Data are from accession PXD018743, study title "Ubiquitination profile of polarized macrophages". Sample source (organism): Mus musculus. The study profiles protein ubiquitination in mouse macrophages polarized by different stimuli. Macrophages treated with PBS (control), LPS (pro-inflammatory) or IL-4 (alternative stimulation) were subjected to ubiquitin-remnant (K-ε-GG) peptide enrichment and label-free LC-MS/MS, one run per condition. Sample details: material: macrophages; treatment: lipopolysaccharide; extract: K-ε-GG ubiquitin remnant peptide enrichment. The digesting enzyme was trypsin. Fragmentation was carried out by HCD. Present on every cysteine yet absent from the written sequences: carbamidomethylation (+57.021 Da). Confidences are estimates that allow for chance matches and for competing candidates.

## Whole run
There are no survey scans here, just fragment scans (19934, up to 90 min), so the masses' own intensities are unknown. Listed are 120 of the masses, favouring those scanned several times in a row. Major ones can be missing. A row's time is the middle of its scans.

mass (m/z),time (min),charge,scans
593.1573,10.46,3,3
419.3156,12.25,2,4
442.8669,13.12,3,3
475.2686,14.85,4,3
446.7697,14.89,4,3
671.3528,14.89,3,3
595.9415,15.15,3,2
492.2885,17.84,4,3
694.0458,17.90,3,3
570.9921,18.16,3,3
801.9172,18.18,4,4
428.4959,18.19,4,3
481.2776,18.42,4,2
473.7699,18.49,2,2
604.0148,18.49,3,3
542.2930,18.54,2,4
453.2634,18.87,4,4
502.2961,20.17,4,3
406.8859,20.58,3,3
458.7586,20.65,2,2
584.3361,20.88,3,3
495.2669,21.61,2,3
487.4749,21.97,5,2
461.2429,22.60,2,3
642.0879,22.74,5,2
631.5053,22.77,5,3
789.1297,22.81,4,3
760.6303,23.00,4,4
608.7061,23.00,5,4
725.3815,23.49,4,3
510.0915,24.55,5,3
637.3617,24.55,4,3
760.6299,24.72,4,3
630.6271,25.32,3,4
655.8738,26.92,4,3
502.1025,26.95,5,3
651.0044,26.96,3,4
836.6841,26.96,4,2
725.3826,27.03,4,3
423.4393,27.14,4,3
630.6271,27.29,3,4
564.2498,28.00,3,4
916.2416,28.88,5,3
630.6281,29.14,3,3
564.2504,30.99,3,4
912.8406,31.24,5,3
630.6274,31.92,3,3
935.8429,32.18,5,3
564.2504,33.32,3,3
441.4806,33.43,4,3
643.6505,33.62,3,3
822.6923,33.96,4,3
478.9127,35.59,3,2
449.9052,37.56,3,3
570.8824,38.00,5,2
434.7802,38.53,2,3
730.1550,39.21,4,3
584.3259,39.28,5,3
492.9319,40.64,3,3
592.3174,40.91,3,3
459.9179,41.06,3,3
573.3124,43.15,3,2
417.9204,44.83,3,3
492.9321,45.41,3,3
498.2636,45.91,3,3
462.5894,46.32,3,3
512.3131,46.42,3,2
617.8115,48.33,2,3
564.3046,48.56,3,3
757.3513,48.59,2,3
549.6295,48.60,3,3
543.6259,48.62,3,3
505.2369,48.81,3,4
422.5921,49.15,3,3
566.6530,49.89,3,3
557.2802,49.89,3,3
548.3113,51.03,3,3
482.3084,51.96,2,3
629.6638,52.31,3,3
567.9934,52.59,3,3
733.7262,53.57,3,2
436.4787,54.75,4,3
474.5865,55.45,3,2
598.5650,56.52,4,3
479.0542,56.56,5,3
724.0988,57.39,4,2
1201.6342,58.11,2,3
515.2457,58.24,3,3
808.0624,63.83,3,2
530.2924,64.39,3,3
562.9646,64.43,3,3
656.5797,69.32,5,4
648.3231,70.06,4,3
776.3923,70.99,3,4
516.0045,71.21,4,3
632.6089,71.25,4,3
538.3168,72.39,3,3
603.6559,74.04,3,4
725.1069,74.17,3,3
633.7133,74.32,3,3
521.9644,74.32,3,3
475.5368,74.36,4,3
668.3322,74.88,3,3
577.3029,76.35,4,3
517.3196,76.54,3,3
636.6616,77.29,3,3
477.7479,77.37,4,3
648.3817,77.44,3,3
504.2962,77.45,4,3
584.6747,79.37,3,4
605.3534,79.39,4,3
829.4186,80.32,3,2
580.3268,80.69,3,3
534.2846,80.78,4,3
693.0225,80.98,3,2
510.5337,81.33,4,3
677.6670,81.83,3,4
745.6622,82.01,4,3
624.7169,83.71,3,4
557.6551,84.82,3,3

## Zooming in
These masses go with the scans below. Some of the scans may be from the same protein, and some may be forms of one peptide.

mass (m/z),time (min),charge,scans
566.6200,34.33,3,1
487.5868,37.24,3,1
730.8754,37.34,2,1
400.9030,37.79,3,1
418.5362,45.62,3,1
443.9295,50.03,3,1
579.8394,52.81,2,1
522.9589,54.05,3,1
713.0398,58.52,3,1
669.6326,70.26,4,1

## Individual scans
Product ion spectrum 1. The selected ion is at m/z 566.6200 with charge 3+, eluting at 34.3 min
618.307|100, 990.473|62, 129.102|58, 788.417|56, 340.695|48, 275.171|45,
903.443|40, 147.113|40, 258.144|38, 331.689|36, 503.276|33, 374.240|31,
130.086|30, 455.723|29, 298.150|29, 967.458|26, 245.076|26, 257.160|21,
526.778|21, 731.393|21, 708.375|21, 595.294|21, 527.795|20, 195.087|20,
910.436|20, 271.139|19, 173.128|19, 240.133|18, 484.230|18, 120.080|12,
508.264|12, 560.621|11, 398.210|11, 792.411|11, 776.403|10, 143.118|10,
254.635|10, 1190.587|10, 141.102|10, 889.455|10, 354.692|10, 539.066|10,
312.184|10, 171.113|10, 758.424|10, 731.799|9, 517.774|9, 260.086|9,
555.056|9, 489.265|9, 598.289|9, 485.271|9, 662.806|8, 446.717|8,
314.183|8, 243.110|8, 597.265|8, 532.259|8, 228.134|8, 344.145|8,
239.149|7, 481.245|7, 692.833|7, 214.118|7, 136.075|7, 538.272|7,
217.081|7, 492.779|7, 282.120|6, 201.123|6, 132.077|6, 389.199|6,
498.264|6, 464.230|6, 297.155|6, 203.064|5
Fragment matches:
| m/z | ion |
|---|---|
| 147.113 | y1 +K |
| 275.171 | y2 +Q |
| 374.240 | y3 +V |
| 503.276 | y4 +E |
| 618.307 | y5 +D |
| 731.393 | y6 +L |
| 788.417 | y7 +G |
| 903.443 | y8 +D |
| 990.473 | y9 +S |
| 1190.587 | y11 +SL |
| 692.833 | y13++ +GH |
| 314.183 | b2 +AK[+114.0429] |
| 508.264 | b4 +GH |
| 254.635 | b4++ |
| 595.294 | b5 +S |
| 298.150 | b5++ |
| 708.375 | b6 +L |
| 354.692 | b6++ |
| 398.210 | b7++ +S |
| 910.436 | b8 +D |
| 455.723 | b8++ |
| 967.458 | b9 +G |
| 484.230 | b9++ |
| 598.289 | b11++ +LD |
| 662.806 | b12++ +E |
| 129.102 | y1-H2O |
| 130.086 | y1-NH3 |
| 257.160 | y2-H2O |
| 258.144 | y2-NH3 |
| 485.271 | y4-H2O |
| 297.155 | b2-NH3 |
| 389.199 | b7-H2O++ |
| 446.717 | b8-H2O++ |
| 532.259 | b10-NH3++ |
| 560.621 | prec-H2O+++ |
| 143.118 | int(GL-CO) |
| 171.113 | int(GL) |
| 173.128 | int(SL-CO) |
| 195.087 | int(GH) |
| 201.123 | int(SL) |
| 203.064 | int(SD) |
| 217.081 | int(DE-CO) |
| 228.134 | int(VQ) |
| 245.076 | int(DE) |
| 260.086 | int(SDG) |
| 282.120 | int(GHS) |
| 344.145 | int(DEV) |
Peptide: AK[+114.0429]GHSLSDGLDEVQK, probability 99%

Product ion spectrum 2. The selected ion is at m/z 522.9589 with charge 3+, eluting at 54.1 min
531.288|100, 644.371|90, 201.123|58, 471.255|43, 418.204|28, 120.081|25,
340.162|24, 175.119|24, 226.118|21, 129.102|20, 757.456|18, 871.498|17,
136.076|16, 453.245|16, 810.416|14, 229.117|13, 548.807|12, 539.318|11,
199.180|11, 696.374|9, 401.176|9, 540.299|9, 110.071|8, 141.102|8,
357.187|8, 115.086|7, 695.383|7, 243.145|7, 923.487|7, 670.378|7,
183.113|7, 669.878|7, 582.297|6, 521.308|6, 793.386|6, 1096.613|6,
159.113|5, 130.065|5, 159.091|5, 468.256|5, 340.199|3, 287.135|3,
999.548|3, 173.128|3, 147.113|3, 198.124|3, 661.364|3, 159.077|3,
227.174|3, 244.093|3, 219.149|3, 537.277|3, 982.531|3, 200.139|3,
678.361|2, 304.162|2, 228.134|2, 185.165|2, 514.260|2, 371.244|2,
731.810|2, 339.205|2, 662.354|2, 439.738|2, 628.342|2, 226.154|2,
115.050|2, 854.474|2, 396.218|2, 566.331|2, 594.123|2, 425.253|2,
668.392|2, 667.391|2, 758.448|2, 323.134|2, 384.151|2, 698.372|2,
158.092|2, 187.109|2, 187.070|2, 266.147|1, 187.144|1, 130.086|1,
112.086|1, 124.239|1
Fragment matches:
| m/z | ion |
|---|---|
| 175.119 | y1 +R |
| 304.162 | y2 +E |
| 418.204 | y3 +N |
| 531.288 | y4 +I |
| 266.147 | y4++ |
| 644.371 | y5 +L |
| 757.456 | y6 +L |
| 871.498 | y7 +N |
| 999.548 | y8 +Q |
| 1096.613 | y9 +P |
| 548.807 | y9++ |
| 669.878 | y10++ +K[+114.0429] |
| 229.117 | b2 +DL |
| 471.255 | b3 +K[+114.0429] |
| 696.374 | b5 +PQ |
| 810.416 | b6 +N |
| 923.487 | b7 +L |
| 158.092 | y1-NH3 |
| 287.135 | y2-NH3 |
| 401.176 | y3-NH3 |
| 514.260 | y4-NH3 |
| 854.474 | y7-NH3 |
| 982.531 | y8-NH3 |
| 540.299 | y9-NH3++ |
| 661.364 | y10-NH3++ |
| 453.245 | b3-H2O |
| 678.361 | b5-H2O |
| 793.386 | b6-NH3 |
| 566.331 | b9-H2O++ |
| 201.123 | a2 |
| 198.124 | int(PQ-CO) |
| 199.180 | int(LL-CO) |
| 200.139 | int(NL-CO) |
| 226.118 | int(PQ) |
| 227.174 | int(LL) |
| 228.134 | int(NL) |
| 244.093 | int(NE) |
| 340.162 | int(PQN) |
| 340.199 | int(K[+114.0429]P) |
| 468.256 | int(K[+114.0429]PQ) |
| 582.297 | int(K[+114.0429]PQN) |
| 112.086 | imm R-NH3 |
| 670.378 | y10++ isotope |
Peptide: DLK[+114.0429]PQNLLINER, probability 99%

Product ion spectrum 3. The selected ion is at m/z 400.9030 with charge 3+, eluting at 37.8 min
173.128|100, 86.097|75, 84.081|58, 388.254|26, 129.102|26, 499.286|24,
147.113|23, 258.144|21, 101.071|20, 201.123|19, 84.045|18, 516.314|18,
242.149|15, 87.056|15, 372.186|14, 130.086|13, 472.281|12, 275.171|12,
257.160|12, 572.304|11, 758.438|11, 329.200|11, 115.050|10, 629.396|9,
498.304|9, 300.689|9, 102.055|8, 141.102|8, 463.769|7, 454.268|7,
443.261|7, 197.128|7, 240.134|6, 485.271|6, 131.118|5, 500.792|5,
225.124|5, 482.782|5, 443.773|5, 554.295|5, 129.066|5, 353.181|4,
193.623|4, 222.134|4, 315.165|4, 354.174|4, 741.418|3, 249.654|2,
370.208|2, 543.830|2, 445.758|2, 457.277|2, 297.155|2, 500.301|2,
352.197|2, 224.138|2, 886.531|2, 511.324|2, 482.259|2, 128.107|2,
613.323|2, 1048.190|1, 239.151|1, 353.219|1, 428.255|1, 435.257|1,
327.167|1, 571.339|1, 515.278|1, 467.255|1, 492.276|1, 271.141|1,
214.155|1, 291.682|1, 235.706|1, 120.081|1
Fragment matches:
| m/z | ion |
|---|---|
| 147.113 | y1 +K |
| 275.171 | y2 +Q |
| 388.254 | y3 +L |
| 516.314 | y4 +Q |
| 629.396 | y5 +I |
| 758.438 | y6 +E |
| 500.792 | y7++ +K[+114.0429] |
| 201.123 | b2 +SL |
| 443.261 | b3 +K[+114.0429] |
| 222.134 | b3++ |
| 572.304 | b4 +E |
| 463.769 | b7++ +IQL |
| 129.102 | y1-H2O |
| 130.086 | y1-NH3 |
| 257.160 | y2-H2O |
| 258.144 | y2-NH3 |
| 498.304 | y4-H2O |
| 499.286 | y4-NH3 |
| 741.418 | y6-NH3 |
| 492.276 | y7-NH3++ |
| 554.295 | b4-H2O |
| 173.128 | a2 |
| 214.155 | int(IQ-CO) |
| 242.149 | int(IQ) |
| 370.208 | int(QLQ) |
| 372.186 | int(K[+114.0429]E) |
| 485.271 | int(LK[+114.0429]E) |
| 84.045 | imm E-H2O |
| 84.081 | imm K-NH3 |
| 86.097 | imm L/I |
| 101.071 | imm Q |
| 102.055 | imm E |
Peptide: SLK[+114.0429]EIQLQK, probability 99%

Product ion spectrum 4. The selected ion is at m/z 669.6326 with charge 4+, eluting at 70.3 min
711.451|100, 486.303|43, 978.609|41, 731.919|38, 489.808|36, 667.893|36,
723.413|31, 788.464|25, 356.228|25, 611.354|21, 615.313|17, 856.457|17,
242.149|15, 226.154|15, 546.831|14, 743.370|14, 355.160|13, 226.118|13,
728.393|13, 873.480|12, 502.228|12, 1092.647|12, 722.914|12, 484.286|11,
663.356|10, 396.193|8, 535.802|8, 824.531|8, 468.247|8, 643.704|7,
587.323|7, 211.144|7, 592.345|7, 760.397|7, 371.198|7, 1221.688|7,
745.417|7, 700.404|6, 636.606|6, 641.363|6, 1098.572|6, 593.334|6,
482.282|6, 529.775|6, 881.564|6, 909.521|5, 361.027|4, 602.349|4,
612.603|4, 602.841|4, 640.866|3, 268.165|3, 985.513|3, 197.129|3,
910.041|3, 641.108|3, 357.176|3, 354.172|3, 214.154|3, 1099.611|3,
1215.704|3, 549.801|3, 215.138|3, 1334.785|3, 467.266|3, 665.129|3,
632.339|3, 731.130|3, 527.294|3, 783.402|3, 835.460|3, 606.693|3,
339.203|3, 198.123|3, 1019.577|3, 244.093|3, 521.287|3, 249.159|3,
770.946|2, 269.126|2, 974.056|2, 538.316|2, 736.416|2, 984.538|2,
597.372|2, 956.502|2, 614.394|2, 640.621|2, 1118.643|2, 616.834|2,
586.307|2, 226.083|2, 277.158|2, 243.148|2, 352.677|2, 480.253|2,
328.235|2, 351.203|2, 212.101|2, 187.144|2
Fragment matches:
| m/z | ion |
|---|---|
| 486.303 | y4 |
| 614.394 | y5 +K |
| 711.451 | y6 +P |
| 356.228 | y6++ |
| 824.531 | y7 +L |
| 881.564 | y8 +G |
| 978.609 | y9 +P |
| 489.808 | y9++ |
| 1092.647 | y10 +N |
| 546.831 | y10++ |
| 1221.688 | y11 +E |
| 611.354 | y11++ |
| 1334.785 | y12 +L |
| 667.893 | y12++ |
| 731.919 | y13++ +Q |
| 788.464 | y14++ +L |
| 909.521 | y15++ +K[+114.0429] |
| 606.693 | y15+++ |
| 211.144 | b2 +LP |
| 339.203 | b3 +Q |
| 468.247 | b4 +E |
| 615.313 | b5 +F |
| 728.393 | b6 +L |
| 856.457 | b7 +Q |
| 549.801 | b8++ +K[+114.0429] |
| 597.372 | y5-NH3 |
| 538.316 | y10-NH3++ |
| 602.349 | y11-H2O++ |
| 602.841 | y11-NH3++ |
| 722.914 | y13-H2O++ |
| 723.413 | y13-NH3++ |
| 587.323 | a5 |
| 700.404 | a6 |
| 187.144 | int(LT-CO) |
| 197.129 | int(LT-H2O) |
| 198.123 | int(PQ-CO) |
| 212.101 | int(NP) |
| 214.154 | int(LQ-CO) |
| 215.138 | int(LT) |
| 226.083 | int(EN-H2O) |
| 226.118 | int(PQ) |
| 226.154 | int(PK) |
| 242.149 | int(LQ) |
| 244.093 | int(EN) |
| 268.165 | int(PGL) |
| 269.126 | int(NPG) |
| 355.160 | int(PQE) |
| 357.176 | int(LEN) |
| 484.286 | int(LQK[+114.0429]) |
| 502.228 | int(PQEF) |
| 743.370 | int(PQEFLQ) |
Peptide: LPQEFLQK[+114.0429]LQLENPGLPKPLTR isolated at M+2, probability 99%

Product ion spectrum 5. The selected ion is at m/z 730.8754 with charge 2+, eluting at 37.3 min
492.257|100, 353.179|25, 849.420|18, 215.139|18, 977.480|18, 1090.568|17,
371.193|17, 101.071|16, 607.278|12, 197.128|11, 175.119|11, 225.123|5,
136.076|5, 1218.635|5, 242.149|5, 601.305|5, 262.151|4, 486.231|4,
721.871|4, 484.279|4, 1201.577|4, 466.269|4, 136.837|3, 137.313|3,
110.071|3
Fragment matches:
| m/z | ion |
|---|---|
| 175.119 | y1 +R |
| 492.257 | y4 +PGY |
| 607.278 | y5 +D |
| 849.420 | y6 +K[+114.0429] |
| 977.480 | y7 +Q |
| 1090.568 | y8 +L |
| 1218.635 | y9 +Q |
| 371.193 | b3 +EIQ |
| 484.279 | b4 +L |
| 1201.577 | y9-NH3 |
| 601.305 | y9-NH3++ |
| 225.123 | b2-H2O |
| 353.179 | b3-H2O |
| 466.269 | b4-H2O |
| 215.139 | a2 |
| 721.871 | prec-H2O++ |
| 242.149 | int(IQ) |
| 486.231 | int(QK[+114.0429]D) |
| 101.071 | imm Q |
| 136.076 | imm Y |
Peptide: EIQLQK[+114.0429]DPGYR, probability 99%

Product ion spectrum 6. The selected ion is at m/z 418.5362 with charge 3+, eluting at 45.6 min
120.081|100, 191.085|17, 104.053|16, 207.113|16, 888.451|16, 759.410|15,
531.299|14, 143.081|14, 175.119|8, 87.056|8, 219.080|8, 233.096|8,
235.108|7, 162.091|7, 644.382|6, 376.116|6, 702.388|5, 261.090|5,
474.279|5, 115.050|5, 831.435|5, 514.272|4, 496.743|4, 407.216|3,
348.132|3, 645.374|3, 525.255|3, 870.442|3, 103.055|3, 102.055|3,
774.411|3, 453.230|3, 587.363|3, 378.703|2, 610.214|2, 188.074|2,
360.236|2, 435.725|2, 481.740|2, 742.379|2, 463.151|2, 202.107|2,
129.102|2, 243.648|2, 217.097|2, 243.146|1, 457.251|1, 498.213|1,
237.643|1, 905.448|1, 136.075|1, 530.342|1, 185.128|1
Fragment matches:
| m/z | ion |
|---|---|
| 175.119 | y1 +R |
| 531.299 | y3 +NK[+114.0429] |
| 644.382 | y4 +L |
| 759.410 | y5 +D |
| 888.451 | y6 +E |
| 235.108 | b2 +FS |
| 610.214 | b5 +MED |
| 514.272 | y3-NH3 |
| 742.379 | y5-NH3 |
| 870.442 | y6-H2O |
| 435.725 | y6-H2O++ |
| 217.097 | b2-H2O |
| 207.113 | a2 |
| 191.085 | int(SM-CO) |
| 219.080 | int(SM) |
| 233.096 | int(ME-CO) |
| 261.090 | int(ME) |
| 376.116 | int(MED) |
| 463.151 | int(SMED) |
| 87.056 | imm N |
| 102.055 | imm E |
| 104.053 | imm M |
| 120.081 | imm F |
Peptide: FSMEDLNK[+114.0429]R, probability 99%

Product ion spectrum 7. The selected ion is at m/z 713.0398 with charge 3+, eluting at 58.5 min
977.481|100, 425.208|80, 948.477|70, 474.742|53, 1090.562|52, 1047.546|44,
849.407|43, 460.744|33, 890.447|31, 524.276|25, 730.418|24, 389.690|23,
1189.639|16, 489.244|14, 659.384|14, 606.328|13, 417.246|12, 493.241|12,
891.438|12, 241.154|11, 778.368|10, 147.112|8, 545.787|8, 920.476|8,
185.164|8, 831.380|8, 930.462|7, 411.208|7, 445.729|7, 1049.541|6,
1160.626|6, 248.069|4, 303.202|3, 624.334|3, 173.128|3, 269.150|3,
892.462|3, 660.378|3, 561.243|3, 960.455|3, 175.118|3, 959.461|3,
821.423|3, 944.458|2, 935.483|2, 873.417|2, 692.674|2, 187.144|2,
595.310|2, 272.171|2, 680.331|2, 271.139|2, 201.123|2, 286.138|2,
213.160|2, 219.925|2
Fragment matches:
| m/z | ion |
|---|---|
| 175.118 | y1 +R |
| 417.246 | y3 +EI |
| 1047.546 | y10 |
| 524.276 | y10++ |
| 1160.626 | y11 +L |
| 977.481 | b8 |
| 489.244 | b8++ |
| 1090.562 | b9 +L |
| 545.787 | b9++ |
| 959.461 | b8-H2O |
| 960.455 | b8-NH3 |
Peptide: VYIACRDVLKGESAASEIR, probability 25%; none of these, probability 75%

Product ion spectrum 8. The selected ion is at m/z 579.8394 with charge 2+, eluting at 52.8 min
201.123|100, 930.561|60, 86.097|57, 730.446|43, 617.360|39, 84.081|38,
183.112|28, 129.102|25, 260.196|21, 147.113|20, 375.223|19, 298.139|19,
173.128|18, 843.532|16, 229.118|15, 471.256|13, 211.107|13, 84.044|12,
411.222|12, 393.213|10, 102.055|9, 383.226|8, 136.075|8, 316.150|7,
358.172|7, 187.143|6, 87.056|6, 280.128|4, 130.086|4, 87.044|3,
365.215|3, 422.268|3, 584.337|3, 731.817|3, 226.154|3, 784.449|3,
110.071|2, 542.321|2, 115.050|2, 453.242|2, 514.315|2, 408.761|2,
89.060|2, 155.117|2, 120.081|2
Fragment matches:
| m/z | ion |
|---|---|
| 147.113 | y1 +K |
| 260.196 | y2 +L |
| 375.223 | y3 +D |
| 617.360 | y4 +K[+114.0429] |
| 730.446 | y5 +L |
| 843.532 | y6 +L |
| 422.268 | y6++ |
| 930.561 | y7 +S |
| 229.118 | b2 +EV |
| 316.150 | b3 +S |
| 542.321 | b5 +LL |
| 784.449 | b6 +K[+114.0429] |
| 129.102 | y1-H2O |
| 130.086 | y1-NH3 |
| 211.107 | b2-H2O |
| 298.139 | b3-H2O |
| 411.222 | b4-H2O |
| 102.055 | a1 |
| 201.123 | a2 |
| 358.172 | int(K[+114.0429]D) |
| 471.256 | int(LK[+114.0429]D) |
| 584.337 | int(LLK[+114.0429]D) |
| 84.044 | imm E-H2O |
| 84.081 | imm K-NH3 |
| 86.097 | imm L/I |
Peptide: EVSLLK[+114.0429]DLK, probability 99%

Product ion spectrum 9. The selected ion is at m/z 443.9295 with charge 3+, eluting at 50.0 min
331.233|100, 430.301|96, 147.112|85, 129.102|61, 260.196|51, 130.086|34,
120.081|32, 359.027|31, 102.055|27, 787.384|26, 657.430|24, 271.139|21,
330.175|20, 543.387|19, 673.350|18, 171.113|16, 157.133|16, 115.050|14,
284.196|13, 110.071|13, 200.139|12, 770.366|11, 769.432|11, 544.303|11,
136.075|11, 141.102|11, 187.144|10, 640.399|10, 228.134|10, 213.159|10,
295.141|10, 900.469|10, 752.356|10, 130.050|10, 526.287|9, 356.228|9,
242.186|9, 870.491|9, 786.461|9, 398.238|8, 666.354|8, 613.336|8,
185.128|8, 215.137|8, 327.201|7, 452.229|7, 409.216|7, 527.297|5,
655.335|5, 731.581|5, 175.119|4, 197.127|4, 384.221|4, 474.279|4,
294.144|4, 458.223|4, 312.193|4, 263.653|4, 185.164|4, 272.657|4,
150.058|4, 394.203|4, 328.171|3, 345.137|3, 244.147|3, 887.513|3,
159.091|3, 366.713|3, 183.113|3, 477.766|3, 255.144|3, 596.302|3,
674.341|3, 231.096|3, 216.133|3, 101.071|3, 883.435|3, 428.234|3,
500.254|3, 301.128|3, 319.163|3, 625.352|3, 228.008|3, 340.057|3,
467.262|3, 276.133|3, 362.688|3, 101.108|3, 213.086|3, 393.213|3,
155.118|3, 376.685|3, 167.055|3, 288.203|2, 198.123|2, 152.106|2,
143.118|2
Fragment matches:
| m/z | ion |
|---|---|
| 147.112 | y1 +K |
| 260.196 | y2 +L |
| 331.233 | y3 +A |
| 430.301 | y4 +V |
| 543.387 | y5 +L |
| 657.430 | y6 +N |
| 786.461 | y7 +E |
| 887.513 | y8 +T |
| 330.175 | b2 +SK[+114.0429] |
| 544.303 | b4 +LT |
| 272.657 | b4++ |
| 673.350 | b5 +E |
| 787.384 | b6 +N |
| 394.203 | b6++ |
| 900.469 | b7 +L |
| 129.102 | y1-H2O |
| 130.086 | y1-NH3 |
| 242.186 | y2-H2O |
| 640.399 | y6-NH3 |
| 769.432 | y7-NH3 |
| 870.491 | y8-NH3 |
| 263.653 | b4-H2O++ |
| 655.335 | b5-H2O |
| 328.171 | b5-H2O++ |
| 770.366 | b6-NH3 |
| 883.435 | b7-NH3 |
| 143.118 | int(VA-CO) |
| 157.133 | int(AL-CO) |
| 171.113 | int(VA) |
| 185.128 | int(AL) |
| 185.164 | int(LV-CO) |
| 187.144 | int(LT-CO) |
| 197.127 | int(LT-H2O) |
| 200.139 | int(NL-CO) |
| 213.086 | int(TE-H2O) |
| 213.159 | int(LV) |
| 215.137 | int(LT) |
| 228.134 | int(NL) |
| 231.096 | int(TE) |
| 284.196 | int(LVA) |
| 327.201 | int(NLV) |
| 345.137 | int(TEN) |
| 356.228 | int(K[+114.0429]L) |
| 398.238 | int(NLVA) |
| 458.223 | int(LTEN) |
| 101.108 | imm K |
| 102.055 | imm E |
Peptide: SK[+114.0429]LTENLVALK, probability 99%

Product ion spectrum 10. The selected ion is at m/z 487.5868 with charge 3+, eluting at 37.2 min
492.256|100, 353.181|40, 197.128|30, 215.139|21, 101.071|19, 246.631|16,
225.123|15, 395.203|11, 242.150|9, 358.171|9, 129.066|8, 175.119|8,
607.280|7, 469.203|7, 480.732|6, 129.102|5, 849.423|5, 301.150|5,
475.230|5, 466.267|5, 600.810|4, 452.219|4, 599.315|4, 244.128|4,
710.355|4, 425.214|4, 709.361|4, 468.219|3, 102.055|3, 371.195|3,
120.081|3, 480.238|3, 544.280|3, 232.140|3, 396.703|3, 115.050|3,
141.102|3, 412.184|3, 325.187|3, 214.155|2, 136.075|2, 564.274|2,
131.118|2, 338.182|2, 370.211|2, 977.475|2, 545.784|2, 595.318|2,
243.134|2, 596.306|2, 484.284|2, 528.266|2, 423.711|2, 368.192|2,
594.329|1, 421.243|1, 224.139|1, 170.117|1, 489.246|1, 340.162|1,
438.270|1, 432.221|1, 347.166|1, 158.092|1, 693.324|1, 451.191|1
Same neutral mass as scan 5, at another charge and at about the same time. The peaks in common include that scan's b3, y1, y4, y5, y6 and y7.
Fragment matches:
| m/z | ion |
|---|---|
| 175.119 | y1 +R |
| 338.182 | y2 +Y |
| 395.203 | y3 +G |
| 492.256 | y4 +P |
| 246.631 | y4++ |
| 607.280 | y5 +D |
| 849.423 | y6 +K[+114.0429] |
| 425.214 | y6++ |
| 977.475 | y7 +Q |
| 489.246 | y7++ |
| 545.784 | y8++ +L |
| 243.134 | b2 +EI |
| 371.195 | b3 +Q |
| 158.092 | y1-NH3 |
| 475.230 | y4-NH3 |
| 480.238 | y7-H2O++ |
| 480.732 | y7-NH3++ |
| 600.810 | y9-H2O++ |
| 225.123 | b2-H2O |
| 353.181 | b3-H2O |
| 466.267 | b4-H2O |
| 594.329 | b5-H2O |
| 102.055 | a1 |
| 215.139 | a2 |
| 214.155 | int(IQ-CO) |
| 242.150 | int(IQ) |
| 358.171 | int(K[+114.0429]D) |
| 484.284 | int(LQK[+114.0429]) |
| 599.315 | int(LQK[+114.0429]D) |
| 101.071 | imm Q |
| 136.075 | imm Y |
Peptide: EIQLQK[+114.0429]DPGYR, probability 99%

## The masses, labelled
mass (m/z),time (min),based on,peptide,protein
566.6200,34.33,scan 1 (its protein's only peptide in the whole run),AK[+114.0429]GHSLSDGLDEVQK,Mtx2 (rests on one peptide)
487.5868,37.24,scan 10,EIQLQK[+114.0429]DPGYR,Cdk18
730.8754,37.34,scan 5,EIQLQK[+114.0429]DPGYR,Cdk18
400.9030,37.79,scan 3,SLK[+114.0429]EIQLQK,Cdk18 (or a close relative)
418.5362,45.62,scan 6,FSMEDLNK[+114.0429]R,Cdk18
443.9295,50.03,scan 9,SK[+114.0429]LTENLVALK,Cdk18 (or a close relative)
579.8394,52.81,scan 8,EVSLLK[+114.0429]DLK,Cdk18 (or a close relative)
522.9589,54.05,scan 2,DLK[+114.0429]PQNLLINER,Cdk18 (or a close relative)
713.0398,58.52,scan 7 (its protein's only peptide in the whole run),VYIACRDVLKGESAASEIR (only a guess),"Rdh12, if the peptide is right (rests on one peptide)"
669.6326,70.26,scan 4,LPQEFLQK[+114.0429]LQLENPGLPKPLTR isolated at M+2,Cdk18

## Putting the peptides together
- Scans 2, 3, 4, 5, 6, 8, 9 and 10: 7 peptides of Cyclin-dependent kinase 18 (Cdk18, Q04899). These scans cover residues 65-73, 82-103, 140-150, 167-175, 242-253 and 420-433 of its 451 residues. 4 of the peptides could also come from a close relative.